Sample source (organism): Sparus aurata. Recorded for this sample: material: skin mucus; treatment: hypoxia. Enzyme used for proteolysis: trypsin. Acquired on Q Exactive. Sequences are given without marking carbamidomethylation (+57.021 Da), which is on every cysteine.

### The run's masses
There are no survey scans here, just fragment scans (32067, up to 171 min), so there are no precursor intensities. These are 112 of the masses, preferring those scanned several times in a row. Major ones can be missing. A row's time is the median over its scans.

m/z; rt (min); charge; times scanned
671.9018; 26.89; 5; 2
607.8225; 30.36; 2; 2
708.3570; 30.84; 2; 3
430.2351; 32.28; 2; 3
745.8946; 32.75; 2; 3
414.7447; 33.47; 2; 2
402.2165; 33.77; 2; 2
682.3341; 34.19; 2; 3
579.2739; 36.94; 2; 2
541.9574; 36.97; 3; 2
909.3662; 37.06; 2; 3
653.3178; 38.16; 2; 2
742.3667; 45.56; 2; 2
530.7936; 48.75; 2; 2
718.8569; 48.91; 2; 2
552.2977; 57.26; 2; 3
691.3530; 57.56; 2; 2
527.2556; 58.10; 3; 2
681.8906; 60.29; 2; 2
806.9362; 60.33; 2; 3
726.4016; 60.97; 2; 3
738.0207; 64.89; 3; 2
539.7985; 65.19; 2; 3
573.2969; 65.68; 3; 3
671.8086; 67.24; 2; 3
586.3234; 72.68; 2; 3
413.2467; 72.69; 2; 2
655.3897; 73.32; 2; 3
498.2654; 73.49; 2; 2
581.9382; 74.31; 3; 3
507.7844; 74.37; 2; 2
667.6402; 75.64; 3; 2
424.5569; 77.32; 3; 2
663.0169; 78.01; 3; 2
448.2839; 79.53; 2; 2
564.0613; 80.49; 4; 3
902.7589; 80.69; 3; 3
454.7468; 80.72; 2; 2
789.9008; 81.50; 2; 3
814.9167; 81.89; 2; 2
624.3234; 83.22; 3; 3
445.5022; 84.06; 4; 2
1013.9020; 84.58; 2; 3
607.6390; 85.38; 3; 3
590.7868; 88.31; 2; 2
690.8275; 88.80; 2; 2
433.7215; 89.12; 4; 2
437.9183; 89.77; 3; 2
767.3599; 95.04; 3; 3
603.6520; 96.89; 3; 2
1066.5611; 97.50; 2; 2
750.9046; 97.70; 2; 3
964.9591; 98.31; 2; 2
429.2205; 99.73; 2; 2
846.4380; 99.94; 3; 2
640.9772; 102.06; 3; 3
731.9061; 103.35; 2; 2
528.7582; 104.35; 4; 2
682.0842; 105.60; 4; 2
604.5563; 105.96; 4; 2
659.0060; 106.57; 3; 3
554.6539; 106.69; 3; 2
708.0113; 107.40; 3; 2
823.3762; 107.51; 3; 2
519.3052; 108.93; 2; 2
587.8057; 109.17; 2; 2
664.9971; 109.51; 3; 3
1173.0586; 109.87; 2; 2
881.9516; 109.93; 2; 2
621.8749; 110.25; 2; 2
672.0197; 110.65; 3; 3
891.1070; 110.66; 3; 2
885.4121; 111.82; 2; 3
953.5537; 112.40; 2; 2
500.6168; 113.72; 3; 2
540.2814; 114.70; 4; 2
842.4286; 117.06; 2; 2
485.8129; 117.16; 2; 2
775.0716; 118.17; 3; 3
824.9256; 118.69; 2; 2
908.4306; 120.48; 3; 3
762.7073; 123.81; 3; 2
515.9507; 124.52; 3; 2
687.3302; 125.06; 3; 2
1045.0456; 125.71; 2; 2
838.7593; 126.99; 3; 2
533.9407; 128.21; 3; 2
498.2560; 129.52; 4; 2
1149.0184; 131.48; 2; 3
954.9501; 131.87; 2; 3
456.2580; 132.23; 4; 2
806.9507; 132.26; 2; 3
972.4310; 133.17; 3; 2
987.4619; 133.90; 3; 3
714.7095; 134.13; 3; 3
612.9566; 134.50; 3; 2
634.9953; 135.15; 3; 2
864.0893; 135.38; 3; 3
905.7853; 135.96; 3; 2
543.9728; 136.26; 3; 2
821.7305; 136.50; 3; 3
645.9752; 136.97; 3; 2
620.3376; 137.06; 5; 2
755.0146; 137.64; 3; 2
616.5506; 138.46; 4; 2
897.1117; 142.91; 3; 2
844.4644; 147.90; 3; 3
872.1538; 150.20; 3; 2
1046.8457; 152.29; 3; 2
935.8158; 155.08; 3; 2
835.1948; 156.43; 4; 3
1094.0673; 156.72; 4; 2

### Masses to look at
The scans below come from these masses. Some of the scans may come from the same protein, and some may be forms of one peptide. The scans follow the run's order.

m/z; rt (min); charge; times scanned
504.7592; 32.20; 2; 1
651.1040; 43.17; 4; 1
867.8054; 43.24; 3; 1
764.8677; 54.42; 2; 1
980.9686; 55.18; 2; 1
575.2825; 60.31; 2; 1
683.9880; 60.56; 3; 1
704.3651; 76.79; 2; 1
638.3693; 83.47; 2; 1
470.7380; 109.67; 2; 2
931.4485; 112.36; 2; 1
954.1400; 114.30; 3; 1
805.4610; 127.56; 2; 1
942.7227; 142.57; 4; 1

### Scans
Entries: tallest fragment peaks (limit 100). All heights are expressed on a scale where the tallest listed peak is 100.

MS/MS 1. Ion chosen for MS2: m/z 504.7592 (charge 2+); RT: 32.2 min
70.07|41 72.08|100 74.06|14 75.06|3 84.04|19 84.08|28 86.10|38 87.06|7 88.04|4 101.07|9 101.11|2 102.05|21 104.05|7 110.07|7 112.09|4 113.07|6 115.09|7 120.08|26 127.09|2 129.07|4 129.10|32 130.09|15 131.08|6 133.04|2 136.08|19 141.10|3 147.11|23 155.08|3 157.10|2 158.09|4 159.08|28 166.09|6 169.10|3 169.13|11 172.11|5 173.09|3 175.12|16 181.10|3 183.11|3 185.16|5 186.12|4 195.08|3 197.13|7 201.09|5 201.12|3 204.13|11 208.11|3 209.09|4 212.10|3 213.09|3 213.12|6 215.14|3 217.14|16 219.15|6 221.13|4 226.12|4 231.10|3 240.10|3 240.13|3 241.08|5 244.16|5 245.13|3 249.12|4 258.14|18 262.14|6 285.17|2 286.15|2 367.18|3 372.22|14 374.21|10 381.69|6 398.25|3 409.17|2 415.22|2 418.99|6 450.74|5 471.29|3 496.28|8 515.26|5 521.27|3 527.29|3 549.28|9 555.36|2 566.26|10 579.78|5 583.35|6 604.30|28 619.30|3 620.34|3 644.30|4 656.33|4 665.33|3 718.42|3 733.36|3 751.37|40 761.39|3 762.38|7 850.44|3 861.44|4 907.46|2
Peptide call: TGVFTEAQR (99%)
Protein: a variant or close relative of Eosinophil peroxidase-like (LOC115581872, A0A671V1D3)
Fragment assignments: imm. V at 72.08, a1+ at 74.06, imm. E-H2O at 84.04, imm. Q at 101.07, imm. E at 102.05, imm. R-NH3 at 112.09, imm. F at 120.08, a2+ at 131.08, y1-NH3+ at 158.09, b2+ at 159.08, y1+ at 175.12, b3-H2O+ at 240.13, b3+ at 258.14, y2-H2O+ at 285.17, y2-NH3+ at 286.15, y6-H2O++ at 367.18, y3+ at 374.21, y5+ at 604.30, y6-H2O+ at 733.36, y6+ at 751.37, y7+ at 850.44, y8+ at 907.46

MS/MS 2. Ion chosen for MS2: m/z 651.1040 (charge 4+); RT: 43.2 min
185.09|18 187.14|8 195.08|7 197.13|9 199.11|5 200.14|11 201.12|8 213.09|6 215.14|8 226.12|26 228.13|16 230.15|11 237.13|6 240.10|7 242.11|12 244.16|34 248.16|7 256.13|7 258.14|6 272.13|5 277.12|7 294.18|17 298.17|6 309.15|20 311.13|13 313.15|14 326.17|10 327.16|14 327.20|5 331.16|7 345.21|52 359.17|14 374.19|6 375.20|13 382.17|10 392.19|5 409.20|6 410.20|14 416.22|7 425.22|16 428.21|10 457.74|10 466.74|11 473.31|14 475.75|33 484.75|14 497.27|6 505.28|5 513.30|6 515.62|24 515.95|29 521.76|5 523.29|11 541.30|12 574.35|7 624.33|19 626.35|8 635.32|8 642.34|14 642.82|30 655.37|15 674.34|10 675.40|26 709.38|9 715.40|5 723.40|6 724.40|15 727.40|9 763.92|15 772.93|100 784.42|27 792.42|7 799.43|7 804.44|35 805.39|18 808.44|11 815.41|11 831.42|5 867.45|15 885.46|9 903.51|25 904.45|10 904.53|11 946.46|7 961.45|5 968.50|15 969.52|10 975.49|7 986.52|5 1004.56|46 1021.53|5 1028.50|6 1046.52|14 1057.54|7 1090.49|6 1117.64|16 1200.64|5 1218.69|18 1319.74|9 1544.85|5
Peptide call: GTTAKPVETTAPGATTLTVETTKPTK (75%); another sequence or form (25%)
Fragment assignments: internal TL-CO at 187.14, internal PV at 197.13, internal PT at 199.11, internal AK at 200.14, internal TV at 201.12, internal TL at 215.14, internal APG at 226.12, y2-H2O+ at 230.15, b3-H2O+ at 242.11, y2+ at 248.16, b4-H2O+ at 313.15, internal PVE at 326.17, internal TAPG at 327.16, y3-H2O+ at 327.20, b4+ at 331.16, y3+ at 345.21, internal PGATT at 428.21, y4+ at 473.31, b10-H2O++ at 484.75, y15+++ at 515.62, y15+++ M+1 at 515.95, internal PGATTL at 541.30, y5+ at 574.35, b7+ at 655.37, y6+ at 675.40, y14-H2O++ at 715.40, y14++ at 724.40, y15-H2O++ at 763.92, y15++ at 772.93, b8+ at 784.42, b17++ at 799.43, y7+ at 804.44, y16++ at 808.44, b9-H2O+ at 867.45, b9+ at 885.46, y8+ at 903.51, b10-H2O+ at 968.50, b10+ at 986.52, y9+ at 1004.56, b11+ at 1057.54, y10+ at 1117.64, y11+ at 1218.69, y12+ at 1319.74, y15+ at 1544.85

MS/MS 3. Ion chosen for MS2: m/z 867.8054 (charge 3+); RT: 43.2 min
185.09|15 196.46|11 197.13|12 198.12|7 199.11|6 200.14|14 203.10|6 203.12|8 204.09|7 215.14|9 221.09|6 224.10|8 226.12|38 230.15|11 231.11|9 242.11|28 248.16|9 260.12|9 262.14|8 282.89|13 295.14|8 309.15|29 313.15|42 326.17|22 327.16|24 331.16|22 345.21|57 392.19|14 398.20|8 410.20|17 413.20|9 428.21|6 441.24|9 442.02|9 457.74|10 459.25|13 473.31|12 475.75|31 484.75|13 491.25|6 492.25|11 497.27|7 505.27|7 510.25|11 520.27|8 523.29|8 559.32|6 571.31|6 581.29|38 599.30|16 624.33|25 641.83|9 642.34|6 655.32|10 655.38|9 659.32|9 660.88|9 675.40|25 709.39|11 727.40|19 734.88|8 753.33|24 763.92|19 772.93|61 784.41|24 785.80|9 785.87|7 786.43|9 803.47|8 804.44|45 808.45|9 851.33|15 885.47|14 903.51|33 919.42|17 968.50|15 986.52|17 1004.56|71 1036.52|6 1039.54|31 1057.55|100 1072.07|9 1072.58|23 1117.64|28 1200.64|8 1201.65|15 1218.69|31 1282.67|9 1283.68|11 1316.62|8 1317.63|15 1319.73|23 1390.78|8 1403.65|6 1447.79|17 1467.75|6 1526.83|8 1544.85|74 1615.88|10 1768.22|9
Peptide call: GTTAKPVETTAPGATTLTVETTKPTK (75%); another sequence or form (25%)
Fragment assignments: internal TT-H2O at 185.09, internal PV at 197.13, internal PT at 199.11, internal AK at 200.14, internal TT at 203.10, internal TL at 215.14, internal APG at 226.12, y2-H2O+ at 230.15, b3-H2O+ at 242.11, y2+ at 248.16, b3+ at 260.12, b4-H2O+ at 313.15, internal PVE at 326.17, internal TAPG at 327.16, b4+ at 331.16, y3+ at 345.21, internal PGATT at 428.21, b5-H2O+ at 441.24, b5+ at 459.25, y4+ at 473.31, b10-H2O++ at 484.75, b11-H2O++ at 520.27, y10++ at 559.32, internal PVETTA at 599.30, b14++ at 641.83, b7+ at 655.38, y6+ at 675.40, y15-H2O++ at 763.92, y15++ at 772.93, b8+ at 784.41, y7-H2O+ at 786.43, y7+ at 804.44, y16++ at 808.45, b9+ at 885.47, y8+ at 903.51, b10-H2O+ at 968.50, b10+ at 986.52, y9+ at 1004.56, b11-H2O+ at 1039.54, b11+ at 1057.55, y21++ at 1072.07, y21++ M+1 at 1072.58, y10+ at 1117.64, y11+ at 1218.69, b14+ at 1282.67, b14+ M+1 at 1283.68, y12+ at 1319.73, y13+ at 1390.78, y14+ at 1447.79, y15-H2O+ at 1526.83, y15+ at 1544.85, y16+ at 1615.88

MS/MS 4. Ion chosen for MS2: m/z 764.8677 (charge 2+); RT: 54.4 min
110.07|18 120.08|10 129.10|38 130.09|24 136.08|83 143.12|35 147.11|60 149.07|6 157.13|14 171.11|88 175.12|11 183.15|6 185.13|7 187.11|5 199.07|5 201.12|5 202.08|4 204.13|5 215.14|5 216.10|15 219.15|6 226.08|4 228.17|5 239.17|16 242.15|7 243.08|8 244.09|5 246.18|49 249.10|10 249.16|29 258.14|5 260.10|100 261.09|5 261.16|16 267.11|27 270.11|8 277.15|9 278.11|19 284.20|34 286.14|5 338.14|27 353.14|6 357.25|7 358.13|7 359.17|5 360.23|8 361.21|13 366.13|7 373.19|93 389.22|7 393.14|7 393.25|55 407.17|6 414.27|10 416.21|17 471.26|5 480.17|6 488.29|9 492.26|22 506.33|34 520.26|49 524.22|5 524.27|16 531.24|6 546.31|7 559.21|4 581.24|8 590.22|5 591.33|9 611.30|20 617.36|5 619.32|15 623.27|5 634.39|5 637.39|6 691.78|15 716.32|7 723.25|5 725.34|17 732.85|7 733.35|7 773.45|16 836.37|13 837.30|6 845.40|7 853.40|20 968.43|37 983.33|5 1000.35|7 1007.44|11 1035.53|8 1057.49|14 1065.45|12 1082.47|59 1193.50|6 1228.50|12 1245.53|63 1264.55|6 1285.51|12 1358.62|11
Peptide call: VAIYNDQNSYDVK (99%)
Protein: Eosinophil peroxidase-like (LOC115581872, A0A671V1D3)
Fragment assignments: y1-H2O+ at 129.10, y1-NH3+ at 130.09, imm. Y at 136.08, a2+ at 143.12, y1+ at 147.11, b2+ at 171.11, y2-H2O+ at 228.17, y2+ at 246.18, b3+ at 284.20, internal NDQ at 358.13, y3+ at 361.21, internal SYD at 366.13, internal YND at 393.14, internal NSYD at 480.17, y4+ at 524.27, y5+ at 611.30, y10++ at 623.27, y6+ at 725.34, y7-NH3+ at 836.37, y7+ at 853.40, y8+ at 968.43, y9-NH3+ at 1065.45, y9+ at 1082.47, y10-NH3+ at 1228.50, y10+ at 1245.53, y11+ at 1358.62

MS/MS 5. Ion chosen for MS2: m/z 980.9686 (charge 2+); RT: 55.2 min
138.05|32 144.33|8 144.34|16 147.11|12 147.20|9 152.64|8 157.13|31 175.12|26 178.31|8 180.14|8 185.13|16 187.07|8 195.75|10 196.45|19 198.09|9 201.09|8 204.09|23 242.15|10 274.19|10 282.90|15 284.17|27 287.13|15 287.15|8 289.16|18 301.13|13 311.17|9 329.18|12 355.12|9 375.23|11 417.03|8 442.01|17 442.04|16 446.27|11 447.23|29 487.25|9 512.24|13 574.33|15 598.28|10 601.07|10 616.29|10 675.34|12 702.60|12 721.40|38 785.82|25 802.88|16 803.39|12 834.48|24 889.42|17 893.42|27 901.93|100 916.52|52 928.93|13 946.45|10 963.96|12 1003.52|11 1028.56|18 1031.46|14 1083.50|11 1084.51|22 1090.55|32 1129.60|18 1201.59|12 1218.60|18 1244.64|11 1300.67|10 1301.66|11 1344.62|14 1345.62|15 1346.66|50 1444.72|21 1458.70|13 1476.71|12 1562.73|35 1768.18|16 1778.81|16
Peptide call: SAPTCGSGNTGHIFGAATVR (99%)
Protein: Eosinophil peroxidase-like (LOC115581872, A0A671V1D3)
Fragment assignments: y1+ at 175.12, y2+ at 274.19, y3+ at 375.23, y4+ at 446.27, y6+ at 574.33, y7+ at 721.40, y16++ at 802.88, y8+ at 834.48, y18++ at 901.93, y19-NH3++ at 928.93, y10+ at 1028.56, y11+ at 1129.60, y13+ at 1300.67, y13+ M+1 at 1301.66, y15+ at 1444.72

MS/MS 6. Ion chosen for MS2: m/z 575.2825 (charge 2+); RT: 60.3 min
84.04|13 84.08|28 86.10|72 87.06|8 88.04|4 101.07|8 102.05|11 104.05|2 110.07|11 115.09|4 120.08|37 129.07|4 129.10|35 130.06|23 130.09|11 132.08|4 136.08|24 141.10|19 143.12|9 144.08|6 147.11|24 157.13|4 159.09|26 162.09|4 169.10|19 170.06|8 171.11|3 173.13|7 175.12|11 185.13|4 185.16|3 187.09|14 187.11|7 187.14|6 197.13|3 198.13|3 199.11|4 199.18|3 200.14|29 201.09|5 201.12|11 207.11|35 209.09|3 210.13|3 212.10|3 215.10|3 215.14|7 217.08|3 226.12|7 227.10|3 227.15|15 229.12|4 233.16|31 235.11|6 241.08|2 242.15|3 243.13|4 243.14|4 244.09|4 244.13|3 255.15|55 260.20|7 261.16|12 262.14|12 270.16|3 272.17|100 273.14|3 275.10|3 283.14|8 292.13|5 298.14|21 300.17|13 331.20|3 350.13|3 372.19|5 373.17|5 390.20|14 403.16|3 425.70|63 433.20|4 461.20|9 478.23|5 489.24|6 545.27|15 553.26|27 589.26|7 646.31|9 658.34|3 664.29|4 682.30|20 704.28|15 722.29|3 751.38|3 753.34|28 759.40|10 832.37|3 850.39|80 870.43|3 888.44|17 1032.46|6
Peptide call: WLPAEYQDK (99%)
Protein: Eosinophil peroxidase-like (LOC115581872, A0A671V1D3)
Fragment assignments: imm. E-H2O at 84.04, imm. K-NH3 at 84.08, imm. L/I at 86.10, imm. D at 88.04, imm. Q at 101.07, imm. E at 102.05, y1-H2O+ at 129.10, y1-NH3+ at 130.09, imm. Y at 136.08, internal PA-CO at 141.10, y1+ at 147.11, imm. W at 159.09, internal PA at 169.10, internal AE at 201.09, internal QD at 244.09, y2-H2O+ at 244.13, y2+ at 262.14, a2+ at 272.17, internal YQ at 292.13, internal PAE at 298.14, b2+ at 300.17, y3-H2O+ at 372.19, y3-NH3+ at 373.17, y3+ at 390.20, y7++ at 425.70, internal PAEY at 461.20, y4+ at 553.26, internal PAEYQ at 589.26, y5-H2O+ at 664.29, y5+ at 682.30, internal PAEYQD at 704.28, y6+ at 753.34, y7-H2O+ at 832.37, y7+ at 850.39

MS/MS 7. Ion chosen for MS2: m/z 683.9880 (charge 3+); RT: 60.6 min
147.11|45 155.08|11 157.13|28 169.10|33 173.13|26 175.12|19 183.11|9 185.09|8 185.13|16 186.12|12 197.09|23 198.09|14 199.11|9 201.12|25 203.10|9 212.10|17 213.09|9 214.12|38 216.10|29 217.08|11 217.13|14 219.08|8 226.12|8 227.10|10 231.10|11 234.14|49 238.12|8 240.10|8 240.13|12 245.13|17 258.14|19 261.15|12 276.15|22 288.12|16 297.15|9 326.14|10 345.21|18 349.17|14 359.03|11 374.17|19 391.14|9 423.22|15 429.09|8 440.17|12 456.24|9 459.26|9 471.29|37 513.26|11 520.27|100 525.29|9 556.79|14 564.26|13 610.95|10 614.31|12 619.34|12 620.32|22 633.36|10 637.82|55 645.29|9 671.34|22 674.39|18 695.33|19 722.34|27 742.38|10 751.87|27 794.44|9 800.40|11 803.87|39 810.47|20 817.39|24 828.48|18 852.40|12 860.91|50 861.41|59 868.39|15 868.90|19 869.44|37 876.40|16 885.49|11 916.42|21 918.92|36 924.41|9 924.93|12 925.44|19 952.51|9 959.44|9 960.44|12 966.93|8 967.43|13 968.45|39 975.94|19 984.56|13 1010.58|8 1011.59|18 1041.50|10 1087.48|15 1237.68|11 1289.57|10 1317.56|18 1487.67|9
Peptide call: VNTEYTDDGREHLPFEK (99%)
Protein: Eosinophil peroxidase-like (LOC115581872, A0A671V1D3)
Fragment assignments: y1+ at 147.11, a2+ at 186.12, b2-NH3+ at 197.09, b2+ at 214.12, y2-H2O+ at 258.14, y2+ at 276.15, b3-H2O+ at 297.15, internal PFE at 374.17, y3+ at 423.22, y4+ at 520.27, y9++ at 556.79, y10++ at 614.31, y5+ at 633.36, y12++ at 722.34, y13++ at 803.87, y14++ at 868.39, y14++ M+1 at 868.90, y15++ at 918.92, y16-H2O++ at 966.93, y16-NH3++ at 967.43, y16++ at 975.94

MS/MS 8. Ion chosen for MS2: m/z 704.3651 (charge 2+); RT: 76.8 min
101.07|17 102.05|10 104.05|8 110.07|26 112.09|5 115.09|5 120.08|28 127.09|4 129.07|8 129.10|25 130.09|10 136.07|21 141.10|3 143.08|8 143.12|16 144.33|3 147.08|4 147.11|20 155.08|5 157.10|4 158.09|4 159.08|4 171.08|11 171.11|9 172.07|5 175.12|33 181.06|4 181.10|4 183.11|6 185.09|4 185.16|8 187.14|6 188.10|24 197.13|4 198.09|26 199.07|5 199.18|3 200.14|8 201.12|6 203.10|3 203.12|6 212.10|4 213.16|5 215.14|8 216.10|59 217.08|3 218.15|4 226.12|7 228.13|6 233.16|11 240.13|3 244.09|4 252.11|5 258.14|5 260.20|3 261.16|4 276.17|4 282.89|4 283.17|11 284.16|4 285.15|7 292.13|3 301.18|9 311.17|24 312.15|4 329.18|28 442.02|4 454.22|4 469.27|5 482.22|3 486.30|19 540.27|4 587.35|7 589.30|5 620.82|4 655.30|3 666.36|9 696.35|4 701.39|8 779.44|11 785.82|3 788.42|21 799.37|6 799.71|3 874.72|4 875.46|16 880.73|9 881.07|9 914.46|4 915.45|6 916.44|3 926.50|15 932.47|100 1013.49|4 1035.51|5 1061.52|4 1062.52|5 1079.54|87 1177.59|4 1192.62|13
Peptide call: NTLFGSSNTPLTR (99%)
Protein: Eosinophil peroxidase-like (LOC115581872, A0A671V1D3)
Fragment assignments: imm. R-NH3 at 112.09, imm. F at 120.08, y1-NH3+ at 158.09, y1+ at 175.12, internal TL-CO at 187.14, a2+ at 188.10, internal TL-H2O at 197.13, b2-H2O+ at 198.09, b2-NH3+ at 199.07, internal TL at 215.14, b2+ at 216.10, internal LF-CO at 233.16, internal LF at 261.16, y2+ at 276.17, internal FGS at 292.13, a3+ at 301.18, b3-H2O+ at 311.17, b3-NH3+ at 312.15, b3+ at 329.18, y4-NH3+ at 469.27, y4+ at 486.30, y10++ at 540.27, y5+ at 587.35, y6+ at 701.39, y7+ at 788.42, y8+ at 875.46, y9-H2O+ at 914.46, y9-NH3+ at 915.45, y9+ at 932.47, y10-H2O+ at 1061.52, y10-NH3+ at 1062.52, y10+ at 1079.54, y11+ at 1192.62

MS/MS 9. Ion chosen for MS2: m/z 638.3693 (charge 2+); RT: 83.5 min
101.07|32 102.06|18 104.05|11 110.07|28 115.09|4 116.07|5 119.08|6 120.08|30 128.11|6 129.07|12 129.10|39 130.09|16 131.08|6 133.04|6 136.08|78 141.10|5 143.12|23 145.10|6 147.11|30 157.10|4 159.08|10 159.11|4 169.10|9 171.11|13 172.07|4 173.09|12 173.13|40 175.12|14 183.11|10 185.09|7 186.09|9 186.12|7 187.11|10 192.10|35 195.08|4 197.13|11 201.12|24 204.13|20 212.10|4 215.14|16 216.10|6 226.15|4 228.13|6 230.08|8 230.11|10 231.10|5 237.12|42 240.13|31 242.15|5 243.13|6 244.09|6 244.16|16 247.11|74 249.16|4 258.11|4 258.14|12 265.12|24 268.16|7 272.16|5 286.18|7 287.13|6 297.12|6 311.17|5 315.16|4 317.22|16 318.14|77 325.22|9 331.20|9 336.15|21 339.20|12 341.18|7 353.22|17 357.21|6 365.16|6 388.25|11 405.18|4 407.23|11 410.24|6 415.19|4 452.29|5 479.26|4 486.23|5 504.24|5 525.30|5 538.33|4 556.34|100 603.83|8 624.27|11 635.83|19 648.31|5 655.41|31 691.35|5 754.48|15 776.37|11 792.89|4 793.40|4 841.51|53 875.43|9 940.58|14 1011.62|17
Peptide call: YTAVSVVPAALGK (99%)
Protein: Prostamide/prostaglandin F synthase (prxl2b, A0A671W319)
Fragment assignments: y1-H2O+ at 129.10, y1-NH3+ at 130.09, imm. Y at 136.08, internal PA-CO at 141.10, internal AV-CO at 143.12, internal TA-CO at 145.10, y1+ at 147.11, internal PA at 169.10, internal AV at 171.11, internal TA at 173.09, y2-H2O+ at 186.12, y2-NH3+ at 187.11, internal VP at 197.13, y2+ at 204.13, a2+ at 237.12, internal PAA at 240.13, internal ALG at 242.15, b2-H2O+ at 247.11, internal AVS at 258.14, b2+ at 265.12, internal VPA at 268.16, internal TAV at 272.16, internal VSV at 286.18, y3+ at 317.22, b3-H2O+ at 318.14, b3+ at 336.15, internal VPAA at 339.20, internal PAAL at 353.22, internal AVSV at 357.21, y4+ at 388.25, internal PAALG at 410.24, b5-H2O+ at 504.24, y6+ at 556.34, y7+ at 655.41, y8+ at 754.48, y9+ at 841.51, y10+ at 940.58, y11+ at 1011.62

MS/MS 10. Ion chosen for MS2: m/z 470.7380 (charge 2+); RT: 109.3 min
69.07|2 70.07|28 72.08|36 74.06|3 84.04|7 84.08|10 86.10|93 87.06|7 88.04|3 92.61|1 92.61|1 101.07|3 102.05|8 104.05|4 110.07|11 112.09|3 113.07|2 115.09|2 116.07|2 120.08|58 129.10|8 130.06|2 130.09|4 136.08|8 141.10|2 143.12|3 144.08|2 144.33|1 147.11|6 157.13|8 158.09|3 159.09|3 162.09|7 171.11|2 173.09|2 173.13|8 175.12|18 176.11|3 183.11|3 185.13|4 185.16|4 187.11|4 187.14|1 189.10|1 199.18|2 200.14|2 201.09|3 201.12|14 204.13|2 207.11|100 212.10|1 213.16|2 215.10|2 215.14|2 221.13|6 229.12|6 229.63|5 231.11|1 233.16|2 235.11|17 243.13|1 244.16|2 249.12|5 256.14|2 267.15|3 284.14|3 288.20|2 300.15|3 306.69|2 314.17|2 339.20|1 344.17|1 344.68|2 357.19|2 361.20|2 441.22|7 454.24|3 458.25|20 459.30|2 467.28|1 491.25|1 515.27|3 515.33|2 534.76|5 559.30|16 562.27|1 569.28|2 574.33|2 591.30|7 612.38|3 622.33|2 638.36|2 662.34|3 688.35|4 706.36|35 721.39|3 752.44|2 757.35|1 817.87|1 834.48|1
Peptide call: SFFTPWR (99%)
Protein: Eosinophil peroxidase-like (LOC115581872, A0A671V1D3)
Fragment assignments: imm. P at 70.07, imm. T at 74.06, imm. R-NH3 at 112.09, imm. F at 120.08, y1-NH3+ at 158.09, imm. W at 159.09, y1+ at 175.12, a2+ at 207.11, internal FT-CO at 221.13, internal FT-H2O at 231.11, b2+ at 235.11, internal FT at 249.12, internal PW-CO at 256.14, internal PW at 284.14, y2-NH3+ at 344.17, y5-H2O++ at 344.68, y2+ at 361.20, y3-NH3+ at 441.22, y3+ at 458.25, y4+ at 559.30, b5-H2O+ at 562.27, y5-H2O+ at 688.35, y5+ at 706.36

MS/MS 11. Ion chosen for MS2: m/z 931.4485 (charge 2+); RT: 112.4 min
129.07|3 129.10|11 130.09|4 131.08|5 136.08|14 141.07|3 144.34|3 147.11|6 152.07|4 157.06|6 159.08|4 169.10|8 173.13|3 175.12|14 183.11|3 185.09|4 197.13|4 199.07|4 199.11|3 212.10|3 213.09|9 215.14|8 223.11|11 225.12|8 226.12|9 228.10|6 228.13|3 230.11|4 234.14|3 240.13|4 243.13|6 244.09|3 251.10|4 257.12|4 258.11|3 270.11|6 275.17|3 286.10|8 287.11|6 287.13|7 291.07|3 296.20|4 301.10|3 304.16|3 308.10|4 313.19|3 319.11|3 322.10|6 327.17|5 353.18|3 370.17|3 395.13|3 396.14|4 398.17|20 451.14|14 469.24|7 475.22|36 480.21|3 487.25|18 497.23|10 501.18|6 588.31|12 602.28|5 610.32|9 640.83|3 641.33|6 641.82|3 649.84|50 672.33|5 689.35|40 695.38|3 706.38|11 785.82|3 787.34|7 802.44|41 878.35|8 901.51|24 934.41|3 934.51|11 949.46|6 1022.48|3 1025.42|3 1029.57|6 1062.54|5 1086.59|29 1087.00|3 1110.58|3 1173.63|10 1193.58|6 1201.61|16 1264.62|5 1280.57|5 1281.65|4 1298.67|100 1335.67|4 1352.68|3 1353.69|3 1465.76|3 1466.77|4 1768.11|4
Peptide call: not identified

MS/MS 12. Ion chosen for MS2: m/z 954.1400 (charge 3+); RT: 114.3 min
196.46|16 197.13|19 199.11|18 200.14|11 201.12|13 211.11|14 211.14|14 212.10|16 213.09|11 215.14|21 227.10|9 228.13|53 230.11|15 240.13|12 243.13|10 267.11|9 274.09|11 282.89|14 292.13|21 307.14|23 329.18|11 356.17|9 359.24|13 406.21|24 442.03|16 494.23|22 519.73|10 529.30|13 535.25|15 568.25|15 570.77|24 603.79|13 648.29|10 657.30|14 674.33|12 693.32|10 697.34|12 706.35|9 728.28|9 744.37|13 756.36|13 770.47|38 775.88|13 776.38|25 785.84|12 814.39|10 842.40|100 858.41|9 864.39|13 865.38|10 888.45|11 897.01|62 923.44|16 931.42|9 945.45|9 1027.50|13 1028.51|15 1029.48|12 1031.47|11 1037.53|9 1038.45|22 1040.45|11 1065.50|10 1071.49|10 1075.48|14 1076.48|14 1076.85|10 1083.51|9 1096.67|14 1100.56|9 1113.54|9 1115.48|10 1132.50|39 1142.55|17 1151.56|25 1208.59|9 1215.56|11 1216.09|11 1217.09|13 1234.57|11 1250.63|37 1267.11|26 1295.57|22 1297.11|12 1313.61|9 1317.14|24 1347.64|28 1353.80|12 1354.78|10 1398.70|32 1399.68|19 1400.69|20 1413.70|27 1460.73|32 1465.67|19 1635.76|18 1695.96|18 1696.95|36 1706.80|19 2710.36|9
Peptide call: VQTTFTEPLHAGLGLYGPNGNSAEVCK (99%)
Protein: Tripartite motif-containing protein 16-like (A0A671TRN1)
Fragment assignments: a2+ at 200.14, b2-NH3+ at 211.11, b2+ at 228.13, y2+ at 307.14, b3+ at 329.18, y3+ at 406.21, y4+ at 535.25, y12++ at 648.29, y6+ at 693.32, y8+ at 864.39, b20++ at 1027.50, y10+ at 1075.48, y10+ M+1 at 1076.48, y21-NH3++ at 1083.51, y11-NH3+ at 1115.48, y11+ at 1132.50, y22++ at 1142.55, b11-NH3+ at 1208.59, y23++ at 1216.09, y12+ at 1295.57, y25++ at 1317.14, y14+ at 1465.67, y16+ at 1635.76, y17+ at 1706.80

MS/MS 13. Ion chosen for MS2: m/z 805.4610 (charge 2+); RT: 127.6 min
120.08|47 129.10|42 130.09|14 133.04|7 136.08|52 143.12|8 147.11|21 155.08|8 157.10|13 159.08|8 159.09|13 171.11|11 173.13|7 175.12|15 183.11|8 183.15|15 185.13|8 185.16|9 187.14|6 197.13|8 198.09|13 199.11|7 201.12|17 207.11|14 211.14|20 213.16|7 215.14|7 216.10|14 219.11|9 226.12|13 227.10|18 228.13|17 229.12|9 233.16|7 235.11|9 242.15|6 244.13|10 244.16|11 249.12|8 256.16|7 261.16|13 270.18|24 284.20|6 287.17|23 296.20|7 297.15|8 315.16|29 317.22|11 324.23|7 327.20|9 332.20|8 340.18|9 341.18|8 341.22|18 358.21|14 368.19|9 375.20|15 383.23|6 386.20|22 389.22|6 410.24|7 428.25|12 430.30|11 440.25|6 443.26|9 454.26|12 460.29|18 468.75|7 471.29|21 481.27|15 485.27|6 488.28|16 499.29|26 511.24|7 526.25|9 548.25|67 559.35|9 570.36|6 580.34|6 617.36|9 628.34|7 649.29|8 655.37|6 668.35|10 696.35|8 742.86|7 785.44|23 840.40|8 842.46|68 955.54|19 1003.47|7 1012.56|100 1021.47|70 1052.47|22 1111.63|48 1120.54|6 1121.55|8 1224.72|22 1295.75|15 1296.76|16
Peptide call: ASGVALVGIGPEELGLK (99%)
Protein: Prostamide/prostaglandin F synthase (prxl2b, A0A671W319)
Fragment assignments: y1-H2O+ at 129.10, y1-NH3+ at 130.09, y1+ at 147.11, b2+ at 159.08, b3-H2O+ at 198.09, b3+ at 216.10, internal SGV-H2O at 226.12, internal GVA at 228.13, internal SGV at 244.13, internal VAL at 284.20, a4+ at 287.17, b4-H2O+ at 297.15, b4+ at 315.16, y3+ at 317.22, internal VGIG at 327.20, internal GVAL at 341.22, a5+ at 358.21, b5-H2O+ at 368.19, b5+ at 386.20, y4+ at 430.30, a6+ at 471.29, b6-H2O+ at 481.27, b6+ at 499.29, internal PEELG at 526.25, b7-H2O+ at 580.34, b8+ at 655.37, y7+ at 785.44, y8+ at 842.46, y9+ at 955.54, y10+ at 1012.56, y11+ at 1111.63, y12+ at 1224.72, y13+ at 1295.75, y13+ M+1 at 1296.76
Probable second peptide in the scan: GVLFAVPGAFTPGCSK [z=2] - b2+ at 157.10, b3+ at 270.18, b5+ at 488.28, y5+ at 548.25, y6+ at 649.29, y10+ at 1021.47, y11+ at 1120.54

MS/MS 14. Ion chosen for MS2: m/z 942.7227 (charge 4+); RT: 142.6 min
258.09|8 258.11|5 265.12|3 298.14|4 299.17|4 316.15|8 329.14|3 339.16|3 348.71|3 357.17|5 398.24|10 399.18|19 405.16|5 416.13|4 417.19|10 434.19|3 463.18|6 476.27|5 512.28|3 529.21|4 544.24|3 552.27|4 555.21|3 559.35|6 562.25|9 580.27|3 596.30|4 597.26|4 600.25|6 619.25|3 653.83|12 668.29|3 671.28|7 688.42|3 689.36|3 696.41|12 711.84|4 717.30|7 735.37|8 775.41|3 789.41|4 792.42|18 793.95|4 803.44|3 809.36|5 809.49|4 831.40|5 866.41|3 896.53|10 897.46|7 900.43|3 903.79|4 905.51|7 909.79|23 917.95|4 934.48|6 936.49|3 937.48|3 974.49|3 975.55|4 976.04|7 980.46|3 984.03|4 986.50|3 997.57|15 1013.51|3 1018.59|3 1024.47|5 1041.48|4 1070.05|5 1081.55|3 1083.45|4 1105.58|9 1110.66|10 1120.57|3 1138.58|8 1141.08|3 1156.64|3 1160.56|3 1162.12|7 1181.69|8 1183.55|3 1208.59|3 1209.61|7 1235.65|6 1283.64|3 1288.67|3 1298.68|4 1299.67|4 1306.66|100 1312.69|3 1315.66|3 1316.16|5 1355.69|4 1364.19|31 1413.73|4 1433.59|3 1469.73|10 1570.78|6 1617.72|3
Peptide call: ITGNNNAQEVPCFLAGDDRASENIALTSLHTLGLR (90%)
Protein: Eosinophil peroxidase-like (LOC115581872, A0A671V1D3)
Fragment assignments: internal PC at 258.09, internal QE at 258.11, internal NIA at 299.17, internal AQE at 329.14, internal QEV-H2O at 339.16, y6++ at 348.71, internal QEV at 357.17, internal PCF at 405.16, y5+ at 559.35, b6-NH3+ at 597.26, b7-NH3+ at 668.29, y6+ at 696.41, y7+ at 809.49, y8+ at 896.53, y25+++ at 909.79, y18++ at 984.03, y9+ at 997.57, b10-NH3+ at 1024.47, y20++ at 1070.05, y21++ at 1105.58, y10+ at 1110.66, y22++ at 1162.12, y11+ at 1181.69, y23++ at 1235.65, y24-H2O++ at 1306.66, y24++ at 1315.66, y24++ M+1 at 1316.16, y25-NH3++ at 1355.69, y25++ at 1364.19, y26++ at 1413.73, y27-NH3++ at 1469.73

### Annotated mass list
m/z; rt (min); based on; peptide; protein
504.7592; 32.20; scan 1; TGVFTEAQR; a variant or close relative of Eosinophil peroxidase-like (A0A671V1D3)
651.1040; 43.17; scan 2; GTTAKPVETTAPGATTLTVETTKPTK (uncertain); -
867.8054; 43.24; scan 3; GTTAKPVETTAPGATTLTVETTKPTK (uncertain); -
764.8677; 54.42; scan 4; VAIYNDQNSYDVK; Eosinophil peroxidase-like (A0A671V1D3)
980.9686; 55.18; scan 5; SAPTCGSGNTGHIFGAATVR; Eosinophil peroxidase-like (A0A671V1D3)
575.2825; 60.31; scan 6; WLPAEYQDK; Eosinophil peroxidase-like (A0A671V1D3)
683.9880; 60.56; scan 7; VNTEYTDDGREHLPFEK; Eosinophil peroxidase-like (A0A671V1D3)
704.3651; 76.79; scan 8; NTLFGSSNTPLTR; Eosinophil peroxidase-like (A0A671V1D3)
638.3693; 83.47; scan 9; YTAVSVVPAALGK; prxl2b
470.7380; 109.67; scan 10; SFFTPWR; Eosinophil peroxidase-like (A0A671V1D3)
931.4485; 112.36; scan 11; unknown; -
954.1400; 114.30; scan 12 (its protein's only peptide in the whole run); VQTTFTEPLHAGLGLYGPNGNSAEVCK; Tripartite motif-containing protein 16-like (A0A671TRN1) (rests on one peptide)
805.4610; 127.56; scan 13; ASGVALVGIGPEELGLK; prxl2b
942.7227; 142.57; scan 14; ITGNNNAQEVPCFLAGDDRASENIALTSLHTLGLR; Eosinophil peroxidase-like (A0A671V1D3)

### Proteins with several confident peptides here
- Scans 1, 4, 5, 6, 7, 8, 10 and 14: 8 peptides of Eosinophil peroxidase-like (LOC115581872, A0A671V1D3) or of its close relatives.
- Scans 9 and 13: 2 peptides of Prostamide/prostaglandin F synthase (prxl2b, A0A671W319). These scans cover residues 62-78 and 107-119 of its 200 residues.